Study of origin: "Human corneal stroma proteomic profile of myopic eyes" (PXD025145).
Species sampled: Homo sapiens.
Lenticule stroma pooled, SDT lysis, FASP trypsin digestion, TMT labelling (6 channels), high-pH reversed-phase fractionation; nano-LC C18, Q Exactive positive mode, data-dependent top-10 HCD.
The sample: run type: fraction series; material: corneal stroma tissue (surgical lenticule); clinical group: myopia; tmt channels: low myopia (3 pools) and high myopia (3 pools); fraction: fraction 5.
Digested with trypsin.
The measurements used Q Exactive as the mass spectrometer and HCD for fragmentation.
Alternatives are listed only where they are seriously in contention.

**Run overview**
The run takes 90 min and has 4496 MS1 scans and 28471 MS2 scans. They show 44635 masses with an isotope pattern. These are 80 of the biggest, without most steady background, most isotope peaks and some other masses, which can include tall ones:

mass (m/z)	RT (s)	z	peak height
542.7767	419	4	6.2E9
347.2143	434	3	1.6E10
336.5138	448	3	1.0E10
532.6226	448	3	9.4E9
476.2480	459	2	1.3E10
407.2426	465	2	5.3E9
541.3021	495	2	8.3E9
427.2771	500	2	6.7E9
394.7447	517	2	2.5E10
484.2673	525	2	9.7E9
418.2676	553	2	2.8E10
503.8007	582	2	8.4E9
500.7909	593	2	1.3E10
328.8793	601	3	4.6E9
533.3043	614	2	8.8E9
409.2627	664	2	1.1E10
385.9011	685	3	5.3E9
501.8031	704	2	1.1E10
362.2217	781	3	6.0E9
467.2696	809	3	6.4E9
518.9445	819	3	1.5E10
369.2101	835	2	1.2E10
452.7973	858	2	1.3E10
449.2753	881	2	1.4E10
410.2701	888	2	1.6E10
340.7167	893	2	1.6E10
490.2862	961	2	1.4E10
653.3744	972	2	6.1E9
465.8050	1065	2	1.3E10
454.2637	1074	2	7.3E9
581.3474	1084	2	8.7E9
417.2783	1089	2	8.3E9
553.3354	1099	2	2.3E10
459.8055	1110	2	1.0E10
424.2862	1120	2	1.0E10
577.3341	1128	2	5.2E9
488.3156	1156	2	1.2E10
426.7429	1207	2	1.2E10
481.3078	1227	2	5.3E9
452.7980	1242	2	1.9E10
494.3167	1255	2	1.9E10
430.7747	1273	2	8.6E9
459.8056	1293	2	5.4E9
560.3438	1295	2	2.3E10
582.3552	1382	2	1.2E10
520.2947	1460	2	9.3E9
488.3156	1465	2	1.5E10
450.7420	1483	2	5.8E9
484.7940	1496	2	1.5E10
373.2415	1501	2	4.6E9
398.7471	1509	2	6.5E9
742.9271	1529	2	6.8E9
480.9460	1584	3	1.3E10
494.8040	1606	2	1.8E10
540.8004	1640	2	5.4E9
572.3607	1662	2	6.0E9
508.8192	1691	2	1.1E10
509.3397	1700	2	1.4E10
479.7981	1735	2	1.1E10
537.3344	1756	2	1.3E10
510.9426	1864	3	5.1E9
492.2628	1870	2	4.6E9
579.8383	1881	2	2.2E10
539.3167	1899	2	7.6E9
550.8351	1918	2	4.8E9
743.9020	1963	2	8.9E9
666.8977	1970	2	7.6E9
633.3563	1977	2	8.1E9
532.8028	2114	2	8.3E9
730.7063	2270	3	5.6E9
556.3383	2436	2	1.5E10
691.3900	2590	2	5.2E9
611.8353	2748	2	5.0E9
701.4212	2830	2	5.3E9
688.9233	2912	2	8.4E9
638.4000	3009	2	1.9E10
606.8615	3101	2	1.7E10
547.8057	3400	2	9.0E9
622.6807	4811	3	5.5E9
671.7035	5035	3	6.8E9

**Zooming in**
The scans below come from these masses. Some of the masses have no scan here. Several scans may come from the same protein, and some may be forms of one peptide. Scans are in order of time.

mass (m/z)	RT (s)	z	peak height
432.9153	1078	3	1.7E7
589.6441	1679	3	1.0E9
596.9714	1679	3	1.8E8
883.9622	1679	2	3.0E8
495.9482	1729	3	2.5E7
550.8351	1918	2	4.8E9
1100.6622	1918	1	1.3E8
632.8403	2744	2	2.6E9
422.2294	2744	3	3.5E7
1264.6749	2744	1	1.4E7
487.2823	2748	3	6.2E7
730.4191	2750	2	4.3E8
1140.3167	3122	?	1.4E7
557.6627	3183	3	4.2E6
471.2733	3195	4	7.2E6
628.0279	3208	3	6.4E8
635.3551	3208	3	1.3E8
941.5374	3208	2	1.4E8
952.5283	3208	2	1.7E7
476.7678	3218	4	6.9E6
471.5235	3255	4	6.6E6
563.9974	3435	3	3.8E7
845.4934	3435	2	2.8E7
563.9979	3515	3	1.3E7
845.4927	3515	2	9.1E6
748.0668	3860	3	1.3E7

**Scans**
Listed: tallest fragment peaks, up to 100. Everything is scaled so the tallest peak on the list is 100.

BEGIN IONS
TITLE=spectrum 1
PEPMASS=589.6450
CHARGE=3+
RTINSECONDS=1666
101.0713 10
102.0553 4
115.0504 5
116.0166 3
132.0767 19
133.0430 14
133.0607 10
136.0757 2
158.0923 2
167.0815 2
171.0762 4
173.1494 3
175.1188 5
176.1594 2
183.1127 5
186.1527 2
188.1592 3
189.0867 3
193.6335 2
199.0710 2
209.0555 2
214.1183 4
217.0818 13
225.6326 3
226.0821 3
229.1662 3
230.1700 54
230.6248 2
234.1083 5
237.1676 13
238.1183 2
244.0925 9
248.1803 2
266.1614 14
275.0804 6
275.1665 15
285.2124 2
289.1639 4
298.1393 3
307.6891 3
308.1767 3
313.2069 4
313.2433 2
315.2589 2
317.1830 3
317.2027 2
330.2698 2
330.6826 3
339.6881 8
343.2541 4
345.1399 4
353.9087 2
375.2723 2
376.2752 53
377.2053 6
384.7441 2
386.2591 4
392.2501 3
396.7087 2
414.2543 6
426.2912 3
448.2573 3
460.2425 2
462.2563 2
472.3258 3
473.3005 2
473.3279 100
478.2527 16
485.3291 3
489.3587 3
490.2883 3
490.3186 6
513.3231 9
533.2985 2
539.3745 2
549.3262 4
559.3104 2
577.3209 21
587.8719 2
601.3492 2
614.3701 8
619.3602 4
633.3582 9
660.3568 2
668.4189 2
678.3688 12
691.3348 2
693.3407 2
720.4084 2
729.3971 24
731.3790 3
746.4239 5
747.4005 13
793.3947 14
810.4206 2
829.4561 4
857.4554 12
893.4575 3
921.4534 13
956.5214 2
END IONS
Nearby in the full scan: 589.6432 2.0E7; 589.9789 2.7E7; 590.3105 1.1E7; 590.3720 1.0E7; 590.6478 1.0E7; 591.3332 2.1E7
Call: [+229.1629]-M[+15.9949]TVTDQVNC[+57.0215]PK[+229.1629]
ID confidence: 99%
Assignments:
101.0713	Imm-Q
133.0430	Imm-C(cam)
189.0867	internal TD-CO
199.0710	internal TD-H2O
214.1183	internal VN
217.0818	internal TD
230.1700	tag ion
237.1676	y2++
244.0925	internal DQ
275.0804	internal NC[+57.0215]
317.1830	y3++
345.1399	internal TDQ
376.2752	y1
377.2053	b1
414.2543	b2-CH4SO
460.2425	b2-H2O
473.3279	y2
478.2527	b2
513.3231	b3-CH4SO
549.3262	a3
559.3104	b3-H2O
577.3209	b3
614.3701	b4-CH4SO
633.3582	y3
660.3568	b4-H2O
678.3688	b4
729.3971	b5-CH4SO
747.4005	y4
793.3947	b5
857.4554	b6-CH4SO
893.4575	a6
921.4534	b6
956.5214	b7-CH4SO

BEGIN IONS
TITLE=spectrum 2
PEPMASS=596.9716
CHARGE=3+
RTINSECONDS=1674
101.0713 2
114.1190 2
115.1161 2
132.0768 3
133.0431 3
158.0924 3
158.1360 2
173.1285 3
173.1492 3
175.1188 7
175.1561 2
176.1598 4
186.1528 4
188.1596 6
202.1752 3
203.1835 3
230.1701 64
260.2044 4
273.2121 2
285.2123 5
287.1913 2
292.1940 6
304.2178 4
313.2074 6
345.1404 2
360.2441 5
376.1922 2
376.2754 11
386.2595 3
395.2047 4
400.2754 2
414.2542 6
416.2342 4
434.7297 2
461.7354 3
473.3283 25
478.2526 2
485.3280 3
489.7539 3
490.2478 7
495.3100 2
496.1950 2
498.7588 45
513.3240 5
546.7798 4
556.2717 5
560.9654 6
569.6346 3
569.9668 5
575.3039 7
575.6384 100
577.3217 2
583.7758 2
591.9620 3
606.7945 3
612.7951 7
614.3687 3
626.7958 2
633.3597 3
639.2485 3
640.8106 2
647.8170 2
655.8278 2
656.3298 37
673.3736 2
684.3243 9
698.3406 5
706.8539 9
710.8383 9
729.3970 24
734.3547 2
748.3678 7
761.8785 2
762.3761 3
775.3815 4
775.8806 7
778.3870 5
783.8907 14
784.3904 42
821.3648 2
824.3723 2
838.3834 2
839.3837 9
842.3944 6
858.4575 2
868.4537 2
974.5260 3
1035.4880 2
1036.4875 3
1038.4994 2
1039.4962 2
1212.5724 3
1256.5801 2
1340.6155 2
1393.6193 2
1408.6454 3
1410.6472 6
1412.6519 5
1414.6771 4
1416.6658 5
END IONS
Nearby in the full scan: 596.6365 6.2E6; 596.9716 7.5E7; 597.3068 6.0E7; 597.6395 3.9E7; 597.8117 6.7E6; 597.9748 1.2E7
Call: unidentified

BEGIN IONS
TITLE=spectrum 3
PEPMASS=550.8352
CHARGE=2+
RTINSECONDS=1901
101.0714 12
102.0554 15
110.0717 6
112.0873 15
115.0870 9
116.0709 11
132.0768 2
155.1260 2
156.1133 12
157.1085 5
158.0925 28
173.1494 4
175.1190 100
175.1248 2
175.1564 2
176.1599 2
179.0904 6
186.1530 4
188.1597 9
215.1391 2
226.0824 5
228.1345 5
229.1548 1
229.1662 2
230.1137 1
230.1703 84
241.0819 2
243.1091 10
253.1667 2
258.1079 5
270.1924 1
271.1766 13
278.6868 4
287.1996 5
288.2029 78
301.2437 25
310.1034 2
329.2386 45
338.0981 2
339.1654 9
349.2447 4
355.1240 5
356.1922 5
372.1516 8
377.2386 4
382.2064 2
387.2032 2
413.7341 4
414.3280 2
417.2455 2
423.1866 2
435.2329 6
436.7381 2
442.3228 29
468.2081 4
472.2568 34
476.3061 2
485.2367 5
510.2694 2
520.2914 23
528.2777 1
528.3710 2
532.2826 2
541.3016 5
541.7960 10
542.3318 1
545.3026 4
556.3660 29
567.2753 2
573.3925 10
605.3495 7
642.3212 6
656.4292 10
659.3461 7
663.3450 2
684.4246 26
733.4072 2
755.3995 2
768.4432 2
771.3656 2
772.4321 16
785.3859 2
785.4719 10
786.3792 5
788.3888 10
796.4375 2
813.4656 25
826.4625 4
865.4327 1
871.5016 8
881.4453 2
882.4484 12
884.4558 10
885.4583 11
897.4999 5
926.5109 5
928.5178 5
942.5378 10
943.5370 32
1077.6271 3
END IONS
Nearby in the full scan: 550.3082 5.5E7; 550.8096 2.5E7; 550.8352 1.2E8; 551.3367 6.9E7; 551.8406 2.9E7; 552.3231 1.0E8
Call: [+229.1629]-VLNQELR
ID confidence: 99%
Assignments:
101.0714	Imm-Q
102.0554	Imm-E
112.0873	Imm-R-NH3
157.1085	y1-H2O
158.0925	y1-NH3
175.1190	y1
228.1345	internal LN
230.1137	internal QE-CO
230.1703	tag ion
243.1091	internal NQ
258.1079	internal QE
270.1924	y2-H2O
271.1766	y2-NH3
288.2029	y2
301.2437	a1
329.2386	b1
356.1922	internal LNQ
372.1516	internal NQE
414.3280	a2
417.2455	y3
442.3228	b2
485.2367	internal LNQE
528.2777	y4-NH3
528.3710	a3
545.3026	y4
556.3660	b3
642.3212	y5-NH3
656.4292	a4
659.3461	y5
684.4246	b4
755.3995	y6-NH3
772.4321	y6
785.4719	a5
796.4375	b5-NH3
813.4656	b5

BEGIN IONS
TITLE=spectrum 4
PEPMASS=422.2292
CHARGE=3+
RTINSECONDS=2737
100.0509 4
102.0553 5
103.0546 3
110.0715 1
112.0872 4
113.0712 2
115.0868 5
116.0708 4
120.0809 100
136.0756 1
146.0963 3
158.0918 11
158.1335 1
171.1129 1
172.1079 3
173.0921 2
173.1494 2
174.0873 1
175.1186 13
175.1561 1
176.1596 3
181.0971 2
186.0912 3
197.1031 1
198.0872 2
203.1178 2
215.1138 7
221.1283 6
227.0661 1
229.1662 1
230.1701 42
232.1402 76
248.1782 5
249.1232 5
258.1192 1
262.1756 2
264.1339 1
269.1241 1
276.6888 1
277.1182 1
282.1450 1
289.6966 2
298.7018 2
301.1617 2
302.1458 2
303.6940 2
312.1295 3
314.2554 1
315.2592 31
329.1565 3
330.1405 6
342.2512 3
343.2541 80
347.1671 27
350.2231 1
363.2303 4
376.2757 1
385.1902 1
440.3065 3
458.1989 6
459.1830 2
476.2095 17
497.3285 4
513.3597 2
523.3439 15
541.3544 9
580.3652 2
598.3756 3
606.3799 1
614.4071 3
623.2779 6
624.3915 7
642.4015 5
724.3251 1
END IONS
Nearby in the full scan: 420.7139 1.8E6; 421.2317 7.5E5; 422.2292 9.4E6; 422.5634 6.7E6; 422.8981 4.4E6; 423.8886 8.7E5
Call: [+229.1629]-IPTTFEN[+0.9840]GR
ID confidence: 99%
Assignments:
102.0553	Imm-E
112.0872	Imm-R-NH3
120.0809	Imm-F
158.0918	y1-NH3
174.0873	y3++
175.1186	y1
215.1138	y2-NH3
221.1283	internal TF-CO
230.1701	tag ion
232.1402	y2
249.1232	internal TF
277.1182	internal FE
315.2592	a1
329.1565	y3-H2O
330.1405	y3-NH3
343.2541	b1
347.1671	y3
440.3065	b2
458.1989	y4-H2O
459.1830	y4-NH3
476.2095	y4
513.3597	a3
523.3439	b3-H2O
541.3544	b3
614.4071	a4
623.2779	y5
624.3915	b4-H2O
642.4015	b4
724.3251	y6

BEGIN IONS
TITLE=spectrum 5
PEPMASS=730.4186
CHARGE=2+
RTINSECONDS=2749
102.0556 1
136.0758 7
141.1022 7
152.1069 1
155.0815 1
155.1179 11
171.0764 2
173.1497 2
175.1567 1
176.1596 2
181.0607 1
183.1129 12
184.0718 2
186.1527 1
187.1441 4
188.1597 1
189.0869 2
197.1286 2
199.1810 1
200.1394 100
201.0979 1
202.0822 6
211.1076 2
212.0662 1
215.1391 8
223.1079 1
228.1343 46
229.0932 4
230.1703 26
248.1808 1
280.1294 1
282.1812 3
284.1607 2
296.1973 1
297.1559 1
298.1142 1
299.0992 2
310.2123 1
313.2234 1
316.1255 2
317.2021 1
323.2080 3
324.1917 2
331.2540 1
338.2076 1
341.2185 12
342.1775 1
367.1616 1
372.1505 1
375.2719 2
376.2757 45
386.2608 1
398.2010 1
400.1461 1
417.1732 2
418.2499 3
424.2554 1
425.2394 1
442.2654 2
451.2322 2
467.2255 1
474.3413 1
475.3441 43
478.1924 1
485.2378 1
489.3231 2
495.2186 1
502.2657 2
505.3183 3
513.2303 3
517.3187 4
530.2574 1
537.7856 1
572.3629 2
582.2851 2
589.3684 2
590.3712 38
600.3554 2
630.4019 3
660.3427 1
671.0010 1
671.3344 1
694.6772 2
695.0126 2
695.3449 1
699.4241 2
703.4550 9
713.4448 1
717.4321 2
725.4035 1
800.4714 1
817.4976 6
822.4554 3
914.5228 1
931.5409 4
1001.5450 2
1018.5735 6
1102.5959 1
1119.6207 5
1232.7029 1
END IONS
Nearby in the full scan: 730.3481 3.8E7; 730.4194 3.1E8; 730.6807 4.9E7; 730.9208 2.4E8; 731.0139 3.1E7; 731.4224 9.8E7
Call: NILTSNNIDVK[+229.1629]
ID confidence: 99%
Assignments:
171.0764	internal TS-H2O
184.0718	internal SN-H2O
187.1441	internal LT-CO
189.0869	internal TS
197.1286	internal LT-H2O
200.1394	a2
201.0979	internal NN-CO
202.0822	internal SN
211.1076	b2-NH3
215.1391	internal LT
228.1343	b2
229.0932	internal NN
230.1703	tag ion
298.1142	internal SNN-H2O
313.2234	a3
316.1255	internal SNN
323.2080	b3-H2O
324.1917	b3-NH3
341.2185	b3
342.1775	internal NNI
376.2757	y1
417.1732	internal TSNN
424.2554	b4-H2O
425.2394	b4-NH3
442.2654	b4
475.3441	y2
572.3629	y3-H2O
590.3712	y3
703.4550	y4
800.4714	y5-NH3
817.4976	y5
914.5228	y6-NH3
931.5409	y6
1001.5450	y7-NH3
1018.5735	y7
1102.5959	y8-NH3
1119.6207	y8
1232.7029	y9

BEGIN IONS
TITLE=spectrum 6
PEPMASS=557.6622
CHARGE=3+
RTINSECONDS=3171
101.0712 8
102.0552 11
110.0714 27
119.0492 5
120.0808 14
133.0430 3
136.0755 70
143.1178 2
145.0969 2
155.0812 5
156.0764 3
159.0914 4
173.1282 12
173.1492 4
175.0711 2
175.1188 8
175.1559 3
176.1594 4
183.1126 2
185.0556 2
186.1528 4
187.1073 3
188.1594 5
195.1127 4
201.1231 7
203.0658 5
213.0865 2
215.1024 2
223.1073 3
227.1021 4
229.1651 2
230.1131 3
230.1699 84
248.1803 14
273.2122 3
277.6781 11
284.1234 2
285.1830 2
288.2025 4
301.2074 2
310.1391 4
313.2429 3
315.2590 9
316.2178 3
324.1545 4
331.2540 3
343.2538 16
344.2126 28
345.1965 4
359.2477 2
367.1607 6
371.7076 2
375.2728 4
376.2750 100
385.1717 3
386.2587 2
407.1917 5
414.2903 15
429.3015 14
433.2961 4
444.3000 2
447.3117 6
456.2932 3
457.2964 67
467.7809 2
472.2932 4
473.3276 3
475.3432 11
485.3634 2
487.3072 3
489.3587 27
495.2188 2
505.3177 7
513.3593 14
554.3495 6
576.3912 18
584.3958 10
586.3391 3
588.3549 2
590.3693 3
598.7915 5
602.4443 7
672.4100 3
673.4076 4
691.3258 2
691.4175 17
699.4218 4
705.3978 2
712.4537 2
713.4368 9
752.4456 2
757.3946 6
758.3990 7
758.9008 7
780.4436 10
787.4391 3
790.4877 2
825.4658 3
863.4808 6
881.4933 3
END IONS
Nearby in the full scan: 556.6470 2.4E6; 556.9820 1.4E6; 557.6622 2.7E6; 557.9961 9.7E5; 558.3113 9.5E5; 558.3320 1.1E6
Call: [+229.1629]-NLPPETVDSLK[+229.1629]
ID confidence: 99%
Assignments:
102.0552	Imm-E
230.1699	tag ion
316.2178	a1
324.1545	internal PPE
344.2126	b1
359.2477	y1-NH3
376.2750	y1
429.3015	a2
457.2964	b2
489.3587	y2
554.3495	b3
576.3912	y3
673.4076	y4-H2O
691.4175	y4
752.4456	a5
780.4436	b5
790.4877	y5
863.4808	b6-H2O
881.4933	b6

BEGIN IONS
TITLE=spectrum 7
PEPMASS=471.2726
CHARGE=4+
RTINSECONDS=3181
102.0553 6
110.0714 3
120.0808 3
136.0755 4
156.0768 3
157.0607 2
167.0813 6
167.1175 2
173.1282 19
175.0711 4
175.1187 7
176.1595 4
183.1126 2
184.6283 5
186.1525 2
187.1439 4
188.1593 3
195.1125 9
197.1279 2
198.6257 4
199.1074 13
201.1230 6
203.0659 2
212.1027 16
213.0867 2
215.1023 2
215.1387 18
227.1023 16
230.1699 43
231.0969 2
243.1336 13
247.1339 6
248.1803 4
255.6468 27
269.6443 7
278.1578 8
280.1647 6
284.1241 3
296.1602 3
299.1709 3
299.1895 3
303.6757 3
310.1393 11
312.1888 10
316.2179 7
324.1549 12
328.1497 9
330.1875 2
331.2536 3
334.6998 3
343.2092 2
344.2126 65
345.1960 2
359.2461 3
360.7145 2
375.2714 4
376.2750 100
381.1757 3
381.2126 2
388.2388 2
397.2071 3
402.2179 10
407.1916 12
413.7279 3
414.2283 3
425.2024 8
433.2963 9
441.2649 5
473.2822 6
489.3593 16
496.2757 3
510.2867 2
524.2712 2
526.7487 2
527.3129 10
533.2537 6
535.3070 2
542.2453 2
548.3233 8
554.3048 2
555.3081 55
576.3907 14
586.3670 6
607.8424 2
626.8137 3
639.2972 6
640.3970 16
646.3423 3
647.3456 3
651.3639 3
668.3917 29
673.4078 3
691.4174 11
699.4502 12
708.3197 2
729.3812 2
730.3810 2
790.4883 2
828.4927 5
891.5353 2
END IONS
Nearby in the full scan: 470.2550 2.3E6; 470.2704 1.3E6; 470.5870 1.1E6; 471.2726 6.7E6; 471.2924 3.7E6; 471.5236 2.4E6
Compared with scan 6, this peptide measures about 211.10 Da heavier. The peaks in common include scan 6's b1, y1, y2, y3, y4 and y5. Moved by the same mass: scan 6's b2 to 668.3917 (b4 here).
Call: [+229.1629]-NPNLPPETVDSLK[+229.1629]
ID confidence: 99%
Assignments:
102.0553	Imm-E
230.1699	tag ion
310.1393	internal PET-H2O
316.2179	a1
324.1549	internal PPE
328.1497	internal PET
344.2126	b1
359.2461	y1-NH3
376.2750	y1
425.2024	internal PPET
441.2649	b2
489.3593	y2
524.2712	internal PPETV
527.3129	a3
542.2453	internal PETVD
555.3081	b3
576.3907	y3
607.8424	y9++
639.2972	internal PPETVD
640.3970	a4
651.3639	b4-NH3
668.3917	b4
673.4078	y4-H2O
691.4174	y4
790.4883	y5
891.5353	y6

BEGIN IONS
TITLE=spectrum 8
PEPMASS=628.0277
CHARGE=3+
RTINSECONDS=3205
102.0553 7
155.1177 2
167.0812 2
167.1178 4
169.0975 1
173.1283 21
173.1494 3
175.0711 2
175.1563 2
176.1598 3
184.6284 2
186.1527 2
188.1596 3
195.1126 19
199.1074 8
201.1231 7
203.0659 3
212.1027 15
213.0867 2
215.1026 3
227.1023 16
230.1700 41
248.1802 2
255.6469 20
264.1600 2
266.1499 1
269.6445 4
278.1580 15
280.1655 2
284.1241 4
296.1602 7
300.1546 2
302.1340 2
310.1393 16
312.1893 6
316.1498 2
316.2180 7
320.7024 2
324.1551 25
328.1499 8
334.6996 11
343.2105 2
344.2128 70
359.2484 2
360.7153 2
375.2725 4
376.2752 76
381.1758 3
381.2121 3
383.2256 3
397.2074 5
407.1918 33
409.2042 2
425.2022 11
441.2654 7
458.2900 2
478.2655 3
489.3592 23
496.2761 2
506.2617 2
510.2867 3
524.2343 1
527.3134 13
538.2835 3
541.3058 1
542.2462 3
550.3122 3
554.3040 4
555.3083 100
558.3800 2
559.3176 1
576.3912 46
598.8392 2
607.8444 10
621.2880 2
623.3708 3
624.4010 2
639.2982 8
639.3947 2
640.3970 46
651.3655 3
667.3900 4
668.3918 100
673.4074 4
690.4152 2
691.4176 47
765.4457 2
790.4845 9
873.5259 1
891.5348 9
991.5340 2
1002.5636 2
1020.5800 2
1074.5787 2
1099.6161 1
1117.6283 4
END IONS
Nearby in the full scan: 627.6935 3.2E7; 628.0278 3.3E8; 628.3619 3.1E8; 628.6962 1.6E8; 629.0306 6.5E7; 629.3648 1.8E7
The same neutral mass as scan 7, at another charge and at about the same time. Shared peaks include that scan's b4, y1, y2, y3, y4, y5, y6 and y9++.
Call: [+229.1629]-NPNLPPETVDSLK[+229.1629]
ID confidence: 99%
Assignments:
102.0553	Imm-E
167.1178	internal PP-CO
173.1283	internal TV-CO
175.0711	internal DS-CO
195.1126	internal PP
199.1074	internal PE-CO
201.1231	internal TV
203.0659	internal DS
212.1027	internal PN
215.1026	internal VD
227.1023	internal PE
230.1700	tag ion
284.1241	internal VDS-H2O
302.1340	internal VDS
310.1393	internal PET-H2O
316.1498	internal TVD
316.2180	a1
324.1551	internal PPE
328.1499	internal PET
344.2128	b1
359.2484	y1-NH3
376.2752	y1
425.2022	internal PPET
441.2654	b2
489.3592	y2
527.3134	a3
538.2835	b3-NH3
542.2462	internal PETVD
550.3122	y8-H2O++
555.3083	b3
558.3800	y3-H2O
559.3176	y8++
576.3912	y3
598.8392	y9-H2O++
607.8444	y9++
639.2982	internal PPETVD
640.3970	a4
651.3655	b4-NH3
668.3918	b4
673.4074	y4-H2O
691.4176	y4
765.4457	b5
790.4845	y5
873.5259	y6-H2O
891.5348	y6
991.5340	b7
1002.5636	y7-H2O
1020.5800	y7
1074.5787	b8-H2O
1099.6161	y8-H2O
1117.6283	y8

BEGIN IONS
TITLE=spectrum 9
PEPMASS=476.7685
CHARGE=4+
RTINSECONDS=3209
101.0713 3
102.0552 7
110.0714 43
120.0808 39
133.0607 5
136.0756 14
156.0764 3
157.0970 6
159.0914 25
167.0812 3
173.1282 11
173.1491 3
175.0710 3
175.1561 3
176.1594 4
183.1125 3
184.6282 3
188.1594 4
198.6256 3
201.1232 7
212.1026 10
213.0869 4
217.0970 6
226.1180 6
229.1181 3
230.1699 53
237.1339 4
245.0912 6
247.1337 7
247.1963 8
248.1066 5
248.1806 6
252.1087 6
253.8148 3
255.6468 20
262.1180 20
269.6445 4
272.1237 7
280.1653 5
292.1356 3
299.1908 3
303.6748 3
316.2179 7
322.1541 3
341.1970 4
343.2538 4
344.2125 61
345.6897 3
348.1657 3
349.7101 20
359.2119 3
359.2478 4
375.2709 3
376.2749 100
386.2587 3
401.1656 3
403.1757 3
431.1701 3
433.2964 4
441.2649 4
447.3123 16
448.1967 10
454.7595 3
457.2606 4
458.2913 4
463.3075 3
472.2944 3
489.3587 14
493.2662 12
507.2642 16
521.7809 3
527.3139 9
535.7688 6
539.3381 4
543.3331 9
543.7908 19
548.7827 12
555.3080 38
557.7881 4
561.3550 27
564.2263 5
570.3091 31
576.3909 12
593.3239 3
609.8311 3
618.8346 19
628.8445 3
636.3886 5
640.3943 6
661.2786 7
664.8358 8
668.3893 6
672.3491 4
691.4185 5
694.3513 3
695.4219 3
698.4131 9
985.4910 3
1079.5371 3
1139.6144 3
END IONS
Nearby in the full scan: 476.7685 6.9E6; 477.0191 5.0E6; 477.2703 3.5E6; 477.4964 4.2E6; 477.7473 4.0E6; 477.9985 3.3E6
Compared with scan 7, this peptide measures about 21.98 Da heavier. Shared peaks include scan 7's b1, b2, b3, b4, y1, y2, y3 and y4. Shifted by that mass, divided by the ion's charge: that scan's y9++ to 618.8346.
Call: [+229.1629]-NPNLPPETVDSLK[+229.1629] + a sodium ion in place of a proton (+21.982 Da) (site open)
ID confidence: 90%
Assignments:
230.1699	tag ion
316.2179	a1
344.2125	b1
359.2478	y1-NH3
376.2749	y1
441.2649	b2
489.3587	y2
521.7809	y7++
527.3139	a3
555.3080	b3
564.2263	internal PE[+21.9819]TVD
570.3091	y8++
576.3909	y3
609.8311	y9-H2O++
618.8346	y9++
640.3943	a4
661.2786	internal PPE[+21.9819]TVD
668.3893	b4
691.4185	y4
1139.6144	y8

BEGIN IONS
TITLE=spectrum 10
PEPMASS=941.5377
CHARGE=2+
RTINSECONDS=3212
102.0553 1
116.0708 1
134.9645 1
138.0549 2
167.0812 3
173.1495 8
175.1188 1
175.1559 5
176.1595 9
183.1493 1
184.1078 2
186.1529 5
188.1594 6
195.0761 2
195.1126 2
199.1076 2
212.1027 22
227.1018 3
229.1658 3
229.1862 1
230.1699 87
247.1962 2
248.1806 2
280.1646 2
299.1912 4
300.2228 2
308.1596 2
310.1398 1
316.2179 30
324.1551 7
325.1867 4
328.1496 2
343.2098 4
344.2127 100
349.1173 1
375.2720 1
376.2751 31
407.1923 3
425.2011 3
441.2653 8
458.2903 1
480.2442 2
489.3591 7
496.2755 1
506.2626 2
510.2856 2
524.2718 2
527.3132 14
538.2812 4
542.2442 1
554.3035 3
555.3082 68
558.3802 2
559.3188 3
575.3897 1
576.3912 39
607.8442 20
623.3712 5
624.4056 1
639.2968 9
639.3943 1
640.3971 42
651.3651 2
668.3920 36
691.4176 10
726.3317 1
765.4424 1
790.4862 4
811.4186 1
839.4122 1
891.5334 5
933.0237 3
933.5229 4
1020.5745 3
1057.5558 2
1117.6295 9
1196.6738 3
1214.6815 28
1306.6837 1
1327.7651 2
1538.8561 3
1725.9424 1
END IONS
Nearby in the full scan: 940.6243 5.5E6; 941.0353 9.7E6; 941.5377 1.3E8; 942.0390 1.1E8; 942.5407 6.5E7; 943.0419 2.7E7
The same neutral mass as scan 8, in a different charge state and at about the same time. Recurring here: scan 8's y3, y4, y5, y6, y7, y8, y8++ and y9++.
Call: [+229.1629]-NPNLPPETVDSLK[+229.1629]
ID confidence: 99%
Assignments:
102.0553	Imm-E
184.1078	internal PN-CO
195.1126	internal PP
199.1076	internal PE-CO
212.1027	internal PN
227.1018	internal PE
230.1699	tag ion
310.1398	internal PET-H2O
316.2179	a1
324.1551	internal PPE
325.1867	internal PNL
328.1496	internal PET
344.2127	b1
376.2751	y1
425.2011	internal PPET
441.2653	b2
489.3591	y2
524.2718	internal PPETV
527.3132	a3
538.2812	b3-NH3
542.2442	internal PETVD
555.3082	b3
558.3802	y3-H2O
559.3188	y8++
576.3912	y3
607.8442	y9++
639.2968	internal PPETVD
640.3971	a4
651.3651	b4-NH3
668.3920	b4
691.4176	y4
765.4424	b5
790.4862	y5
891.5334	y6
933.0237	precursor-NH3++
933.5229	precursor-NH3++ iso1
1020.5745	y7
1117.6295	y8
1196.6738	y9-H2O
1214.6815	y9
1306.6837	b10
1327.7651	y10
1538.8561	y12

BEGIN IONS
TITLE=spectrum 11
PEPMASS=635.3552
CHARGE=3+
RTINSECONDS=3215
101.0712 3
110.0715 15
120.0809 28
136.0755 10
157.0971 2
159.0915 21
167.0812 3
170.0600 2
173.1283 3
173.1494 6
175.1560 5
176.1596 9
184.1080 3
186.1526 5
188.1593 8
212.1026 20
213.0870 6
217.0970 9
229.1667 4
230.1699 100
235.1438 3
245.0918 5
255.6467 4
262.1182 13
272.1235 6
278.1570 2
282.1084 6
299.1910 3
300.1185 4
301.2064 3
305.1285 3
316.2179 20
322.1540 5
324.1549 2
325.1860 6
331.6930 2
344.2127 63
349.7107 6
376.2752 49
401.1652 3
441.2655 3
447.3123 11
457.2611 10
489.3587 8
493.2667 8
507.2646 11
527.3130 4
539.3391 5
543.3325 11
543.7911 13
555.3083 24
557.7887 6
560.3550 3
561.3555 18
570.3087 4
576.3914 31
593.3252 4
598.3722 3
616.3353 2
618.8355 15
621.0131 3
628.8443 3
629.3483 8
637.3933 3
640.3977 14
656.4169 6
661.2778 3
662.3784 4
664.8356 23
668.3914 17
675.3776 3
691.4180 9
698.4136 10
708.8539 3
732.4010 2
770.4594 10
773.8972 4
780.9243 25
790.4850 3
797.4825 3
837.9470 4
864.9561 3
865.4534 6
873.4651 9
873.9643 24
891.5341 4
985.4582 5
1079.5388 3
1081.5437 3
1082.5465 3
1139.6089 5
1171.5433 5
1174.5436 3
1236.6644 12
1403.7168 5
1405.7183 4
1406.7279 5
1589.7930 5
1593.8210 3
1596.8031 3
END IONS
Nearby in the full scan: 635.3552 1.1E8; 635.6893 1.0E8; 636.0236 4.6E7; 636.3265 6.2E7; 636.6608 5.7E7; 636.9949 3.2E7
The same neutral mass as scan 9, at another charge and at about the same time. The peaks in common include scan 9's b4, y1, y2, y3, y4, y8, y8++ and y9++.
Call: [+229.1629]-NPNLPPETVDSLK[+229.1629] with a sodium ion in place of a proton (+21.982 Da) (unlocalised)
ID confidence: 90%
Assignments:
230.1699	tag ion
316.2179	a1
325.1860	internal PNL
344.2127	b1
376.2752	y1
441.2655	b2
489.3587	y2
527.3130	a3
555.3083	b3
570.3087	y8++
576.3914	y3
618.8355	y9++
629.3483	precursor-H2O+++
640.3977	a4
661.2778	internal PPE[+21.9819]TVD
668.3914	b4
675.3776	y10++
691.4180	y4
732.4010	y11++
780.9243	y12++
790.4850	y5
891.5341	y6
1139.6089	y8
1236.6644	y9

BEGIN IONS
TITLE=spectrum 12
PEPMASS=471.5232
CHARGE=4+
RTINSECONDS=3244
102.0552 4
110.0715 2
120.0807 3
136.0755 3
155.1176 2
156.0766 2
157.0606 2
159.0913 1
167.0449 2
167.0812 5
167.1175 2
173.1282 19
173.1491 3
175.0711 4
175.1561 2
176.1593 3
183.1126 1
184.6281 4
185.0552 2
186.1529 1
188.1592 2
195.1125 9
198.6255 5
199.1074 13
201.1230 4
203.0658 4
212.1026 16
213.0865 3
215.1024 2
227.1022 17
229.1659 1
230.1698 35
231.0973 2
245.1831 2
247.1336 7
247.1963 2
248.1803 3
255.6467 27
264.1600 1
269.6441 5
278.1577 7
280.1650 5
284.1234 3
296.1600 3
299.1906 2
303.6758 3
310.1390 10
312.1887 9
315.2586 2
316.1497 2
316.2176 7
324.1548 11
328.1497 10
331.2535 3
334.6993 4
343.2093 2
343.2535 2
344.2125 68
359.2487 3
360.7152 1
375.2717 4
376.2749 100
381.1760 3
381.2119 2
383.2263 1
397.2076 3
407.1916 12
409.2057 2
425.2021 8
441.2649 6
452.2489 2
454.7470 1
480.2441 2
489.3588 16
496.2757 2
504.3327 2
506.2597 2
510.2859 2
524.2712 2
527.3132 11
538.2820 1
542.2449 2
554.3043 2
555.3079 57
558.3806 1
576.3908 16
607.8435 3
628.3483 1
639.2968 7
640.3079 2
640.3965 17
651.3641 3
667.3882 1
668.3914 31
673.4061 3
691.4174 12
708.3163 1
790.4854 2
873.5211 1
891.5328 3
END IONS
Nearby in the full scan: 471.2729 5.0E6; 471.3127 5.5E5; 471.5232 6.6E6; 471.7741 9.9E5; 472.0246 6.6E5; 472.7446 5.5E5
Call: [+229.1629]-NPNLPPETVDSLK[+229.1629] at M+1
ID confidence: 99%
Assignments:
102.0552	Imm-E
167.1175	internal PP-CO
173.1282	internal TV-CO
175.0711	internal DS-CO
183.1126	internal TV-H2O
185.0552	internal DS-H2O
195.1125	internal PP
199.1074	internal PE-CO
201.1230	internal TV
203.0658	internal DS
212.1026	internal PN
213.0865	internal ET-H2O
215.1024	internal VD
227.1022	internal PE
230.1698	tag ion
231.0973	internal ET
245.1831	y2++
310.1390	internal PET-H2O
316.1497	internal TVD
316.2176	a1
324.1548	internal PPE
328.1497	internal PET
344.2125	b1
359.2487	y1-NH3
376.2749	y1
425.2021	internal PPET
441.2649	b2
489.3588	y2
524.2712	internal PPETV
527.3132	a3
538.2820	b3-NH3
542.2449	internal PETVD
555.3079	b3
558.3806	y3-H2O
576.3908	y3
607.8435	y9++
639.2968	internal PPETVD
640.3965	a4
651.3641	b4-NH3
668.3914	b4
673.4061	y4-H2O
691.4174	y4
790.4854	y5
873.5211	y6-H2O
891.5328	y6

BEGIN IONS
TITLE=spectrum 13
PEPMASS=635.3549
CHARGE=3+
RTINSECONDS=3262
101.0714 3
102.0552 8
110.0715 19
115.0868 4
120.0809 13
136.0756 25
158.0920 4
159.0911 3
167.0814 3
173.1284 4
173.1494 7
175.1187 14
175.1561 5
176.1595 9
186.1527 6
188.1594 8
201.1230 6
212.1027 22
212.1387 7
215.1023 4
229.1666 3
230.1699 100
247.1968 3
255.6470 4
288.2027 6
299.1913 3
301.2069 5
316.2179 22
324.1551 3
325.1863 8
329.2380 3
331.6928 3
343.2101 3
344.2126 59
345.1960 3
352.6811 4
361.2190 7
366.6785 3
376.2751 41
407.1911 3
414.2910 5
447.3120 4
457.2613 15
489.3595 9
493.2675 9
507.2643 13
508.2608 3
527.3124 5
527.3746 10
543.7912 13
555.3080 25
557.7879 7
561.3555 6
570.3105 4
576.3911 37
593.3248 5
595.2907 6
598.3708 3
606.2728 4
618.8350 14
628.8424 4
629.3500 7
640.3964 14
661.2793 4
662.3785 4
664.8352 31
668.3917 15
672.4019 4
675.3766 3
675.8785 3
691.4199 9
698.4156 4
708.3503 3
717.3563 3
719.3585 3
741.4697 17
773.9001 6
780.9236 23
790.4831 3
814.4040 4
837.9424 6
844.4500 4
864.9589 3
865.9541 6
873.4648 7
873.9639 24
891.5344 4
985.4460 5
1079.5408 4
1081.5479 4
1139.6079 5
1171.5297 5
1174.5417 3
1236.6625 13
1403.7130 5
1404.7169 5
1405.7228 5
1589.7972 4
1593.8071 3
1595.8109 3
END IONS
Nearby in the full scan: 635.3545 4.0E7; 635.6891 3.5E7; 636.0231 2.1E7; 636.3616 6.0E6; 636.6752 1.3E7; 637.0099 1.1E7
The same precursor as scan 11. The peaks in common include scan 11's y5, y6, y8, y8++, y9, y9++, y10++ and y12++.
Call: [+229.1629]-NPNLPPETVDSLK[+229.1629] plus a sodium ion in place of a proton (+21.982 Da), site not determined
ID confidence: 90%
Assignments:
230.1699	tag ion
316.2179	a1
325.1863	internal PNL
344.2126	b1
376.2751	y1
489.3595	y2
527.3124	a3
555.3080	b3
570.3105	y8++
576.3911	y3
618.8350	y9++
629.3500	precursor-H2O+++
640.3964	a4
661.2793	internal PPE[+21.9819]TVD
668.3917	b4
675.3766	y10++
675.8785	y10++ iso1
691.4199	y4
780.9236	y12++
790.4831	y5
891.5344	y6
1139.6079	y8
1236.6625	y9

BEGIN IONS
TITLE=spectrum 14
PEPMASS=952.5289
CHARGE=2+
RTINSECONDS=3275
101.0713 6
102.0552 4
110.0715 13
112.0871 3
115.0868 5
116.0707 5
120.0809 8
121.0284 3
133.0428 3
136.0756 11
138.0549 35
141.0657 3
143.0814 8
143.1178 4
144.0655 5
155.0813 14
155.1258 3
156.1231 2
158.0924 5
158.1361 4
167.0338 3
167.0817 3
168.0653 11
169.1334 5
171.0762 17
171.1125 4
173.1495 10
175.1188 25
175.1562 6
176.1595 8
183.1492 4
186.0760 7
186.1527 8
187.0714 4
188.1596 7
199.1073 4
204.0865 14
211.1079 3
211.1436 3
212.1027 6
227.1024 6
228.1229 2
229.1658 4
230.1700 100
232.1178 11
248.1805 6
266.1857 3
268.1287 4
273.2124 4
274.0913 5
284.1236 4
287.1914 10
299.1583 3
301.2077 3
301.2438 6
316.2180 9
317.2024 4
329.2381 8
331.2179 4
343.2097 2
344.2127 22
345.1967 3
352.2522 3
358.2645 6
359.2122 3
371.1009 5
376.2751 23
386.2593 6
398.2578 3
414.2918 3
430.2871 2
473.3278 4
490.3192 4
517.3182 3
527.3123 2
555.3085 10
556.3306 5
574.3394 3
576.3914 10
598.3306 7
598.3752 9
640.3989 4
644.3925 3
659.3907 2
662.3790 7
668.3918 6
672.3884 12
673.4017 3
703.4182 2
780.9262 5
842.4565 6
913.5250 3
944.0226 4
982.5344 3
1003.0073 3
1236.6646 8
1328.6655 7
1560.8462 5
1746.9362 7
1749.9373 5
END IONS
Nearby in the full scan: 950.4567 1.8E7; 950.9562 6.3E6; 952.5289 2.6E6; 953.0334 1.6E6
Same neutral mass as scan 13, in a different charge state and at about the same time. A modification may sit on another residue here, which would move the fragments between the two sites. Shared peaks include that scan's b1, b3, b4, y1, y3, y9 and y12++.
Call: [+229.1629]-NPNLPPETVDSLK[+229.1629], carrying a sodium ion in place of a proton (+21.982 Da) at an undetermined site
ID confidence: 90%
Assignments:
102.0552	Imm-E
230.1700	tag ion
316.2180	a1
344.2127	b1
358.2645	y1-H2O
376.2751	y1
527.3123	a3
555.3085	b3
576.3914	y3
640.3989	a4
668.3918	b4
780.9262	y12++
913.5250	y6
944.0226	precursor-NH3++
1236.6646	y9
1328.6655	b10
1560.8462	y12

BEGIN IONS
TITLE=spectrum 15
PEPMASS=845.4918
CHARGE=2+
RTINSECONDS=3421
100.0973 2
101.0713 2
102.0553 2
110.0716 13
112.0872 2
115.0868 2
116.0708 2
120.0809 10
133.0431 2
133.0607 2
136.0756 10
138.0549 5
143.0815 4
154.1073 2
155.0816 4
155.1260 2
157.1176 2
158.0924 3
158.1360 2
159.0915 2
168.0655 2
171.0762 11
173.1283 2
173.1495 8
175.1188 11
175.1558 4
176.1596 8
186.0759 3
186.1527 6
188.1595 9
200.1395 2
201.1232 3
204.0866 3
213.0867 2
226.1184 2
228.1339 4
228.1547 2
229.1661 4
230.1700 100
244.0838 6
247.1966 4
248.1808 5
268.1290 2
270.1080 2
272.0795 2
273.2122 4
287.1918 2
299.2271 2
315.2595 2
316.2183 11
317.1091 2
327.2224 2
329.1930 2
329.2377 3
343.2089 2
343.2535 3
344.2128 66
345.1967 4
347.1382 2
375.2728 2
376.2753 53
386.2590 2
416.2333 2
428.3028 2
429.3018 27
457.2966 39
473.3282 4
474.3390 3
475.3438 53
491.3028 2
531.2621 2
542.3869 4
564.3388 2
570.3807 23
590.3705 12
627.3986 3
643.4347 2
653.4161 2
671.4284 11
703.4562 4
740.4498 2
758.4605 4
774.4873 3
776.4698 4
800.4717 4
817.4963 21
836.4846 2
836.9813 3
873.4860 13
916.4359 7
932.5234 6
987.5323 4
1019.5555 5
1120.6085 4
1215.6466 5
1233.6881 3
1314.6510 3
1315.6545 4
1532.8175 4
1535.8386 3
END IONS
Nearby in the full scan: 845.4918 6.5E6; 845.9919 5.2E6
Compared with scan 5, the neutral mass is about 230.15 Da heavier. The peaks in common include scan 5's y1, y2, y3, y4 and y5.
Call: [+229.1629]-NILTSN[+0.9840]NIDVK[+229.1629]
ID confidence: 99%
Assignments:
200.1395	internal NI-CO
228.1339	internal NI
230.1700	tag ion
316.2183	a1
317.1091	internal SN[+0.9840]N
344.2128	b1
376.2753	y1
429.3018	a2
457.2966	b2
475.3438	y2
542.3869	a3
570.3807	b3
590.3705	y3
643.4347	a4
653.4161	b4-H2O
671.4284	b4
703.4562	y4
740.4498	b5-H2O
758.4605	b5
800.4717	y5-NH3
817.4963	y5
836.4846	precursor-H2O++
836.9813	precursor-NH3++
873.4860	b6
932.5234	y6
987.5323	b7
1019.5555	y7
1120.6085	y8
1215.6466	b9
1233.6881	y9

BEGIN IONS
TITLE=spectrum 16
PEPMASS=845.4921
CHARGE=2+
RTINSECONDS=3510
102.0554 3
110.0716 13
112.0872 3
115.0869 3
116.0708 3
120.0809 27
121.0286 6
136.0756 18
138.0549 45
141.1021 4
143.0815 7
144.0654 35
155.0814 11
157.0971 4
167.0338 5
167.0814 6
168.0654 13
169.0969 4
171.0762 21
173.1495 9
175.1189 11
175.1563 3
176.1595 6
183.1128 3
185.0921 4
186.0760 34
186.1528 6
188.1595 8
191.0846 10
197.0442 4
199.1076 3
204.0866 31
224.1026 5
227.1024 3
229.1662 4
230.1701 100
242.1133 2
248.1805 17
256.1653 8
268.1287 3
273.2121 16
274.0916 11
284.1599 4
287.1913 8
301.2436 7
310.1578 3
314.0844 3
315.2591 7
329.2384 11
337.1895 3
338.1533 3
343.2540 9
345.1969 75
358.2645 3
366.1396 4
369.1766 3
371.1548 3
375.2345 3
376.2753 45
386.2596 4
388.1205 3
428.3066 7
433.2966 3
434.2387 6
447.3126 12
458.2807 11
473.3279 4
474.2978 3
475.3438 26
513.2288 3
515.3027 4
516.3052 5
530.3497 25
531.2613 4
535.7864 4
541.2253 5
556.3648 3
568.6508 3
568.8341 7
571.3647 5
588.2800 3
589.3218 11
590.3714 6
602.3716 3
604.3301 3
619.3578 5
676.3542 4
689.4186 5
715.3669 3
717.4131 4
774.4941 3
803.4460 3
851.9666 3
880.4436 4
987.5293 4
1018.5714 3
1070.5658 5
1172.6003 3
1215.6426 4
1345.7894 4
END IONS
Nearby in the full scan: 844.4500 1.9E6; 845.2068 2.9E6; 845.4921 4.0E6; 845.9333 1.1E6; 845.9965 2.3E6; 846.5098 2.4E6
Same precursor as scan 15. A modification may sit on another residue here, which would move the fragments between the two sites. The peaks in common include that scan's b7, b9, y1, y2 and y3.
Call: [+229.1629]-N[+0.9840]ILTSNNIDVK[+229.1629]
ID confidence: 99%
Assignments:
230.1701	tag ion
345.1969	b1
358.2645	y1-H2O
376.2753	y1
458.2807	b2
475.3438	y2
571.3647	b3
590.3714	y3
987.5293	b7
1018.5714	y7
1215.6426	b9
1345.7894	y10

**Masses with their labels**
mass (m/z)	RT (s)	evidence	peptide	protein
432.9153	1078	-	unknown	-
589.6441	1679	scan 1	[+229.1629]-M[+15.9949]TVTDQVNC[+57.0215]PK[+229.1629]	APOD
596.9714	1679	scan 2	unknown	-
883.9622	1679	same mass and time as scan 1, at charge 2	[+229.1629]-M[+15.9949]TVTDQVNC[+57.0215]PK[+229.1629]	APOD
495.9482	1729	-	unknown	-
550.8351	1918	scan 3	[+229.1629]-VLNQELR	APOD
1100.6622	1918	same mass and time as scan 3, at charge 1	[+229.1629]-VLNQELR	APOD
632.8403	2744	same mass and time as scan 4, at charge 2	[+229.1629]-IPTTFEN[+0.9840]GR	APOD
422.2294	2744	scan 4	[+229.1629]-IPTTFEN[+0.9840]GR	APOD
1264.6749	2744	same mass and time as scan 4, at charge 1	[+229.1629]-IPTTFEN[+0.9840]GR	APOD
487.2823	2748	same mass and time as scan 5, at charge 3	NILTSNNIDVK[+229.1629]	APOD
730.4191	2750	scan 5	NILTSNNIDVK[+229.1629]	APOD
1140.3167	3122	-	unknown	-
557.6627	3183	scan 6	[+229.1629]-NLPPETVDSLK[+229.1629]	APOD
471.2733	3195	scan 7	[+229.1629]-NPNLPPETVDSLK[+229.1629]	APOD
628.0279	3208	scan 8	[+229.1629]-NPNLPPETVDSLK[+229.1629]	APOD
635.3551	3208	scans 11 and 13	[+229.1629]-NPNLPPETVDSLK[+229.1629] and a sodium ion in place of a proton (+21.982 Da), position not fixed by the fragments	APOD
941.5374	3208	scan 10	[+229.1629]-NPNLPPETVDSLK[+229.1629]	APOD
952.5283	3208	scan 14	[+229.1629]-NPNLPPETVDSLK[+229.1629] plus a sodium ion in place of a proton (+21.982 Da), site not determined	APOD
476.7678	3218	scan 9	[+229.1629]-NPNLPPETVDSLK[+229.1629] + a sodium ion in place of a proton (+21.982 Da) (site open)	APOD
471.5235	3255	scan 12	[+229.1629]-NPNLPPETVDSLK[+229.1629] at M+1	APOD
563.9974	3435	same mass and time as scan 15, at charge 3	[+229.1629]-NILTSN[+0.9840]NIDVK[+229.1629]	APOD
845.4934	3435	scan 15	[+229.1629]-NILTSN[+0.9840]NIDVK[+229.1629]	APOD
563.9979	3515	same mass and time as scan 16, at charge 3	[+229.1629]-N[+0.9840]ILTSNNIDVK[+229.1629]	APOD
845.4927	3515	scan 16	[+229.1629]-N[+0.9840]ILTSNNIDVK[+229.1629]	APOD
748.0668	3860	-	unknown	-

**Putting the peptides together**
- Scans 1, 3, 4, 5, 6, 7, 8, 9, 10, 11, 12, 13, 14, 15 and 16: 6 peptides of Apolipoprotein D (APOD, P05090). These scans cover residues 52-60, 76-82, 152-175 and 177-187 of its 189 residues.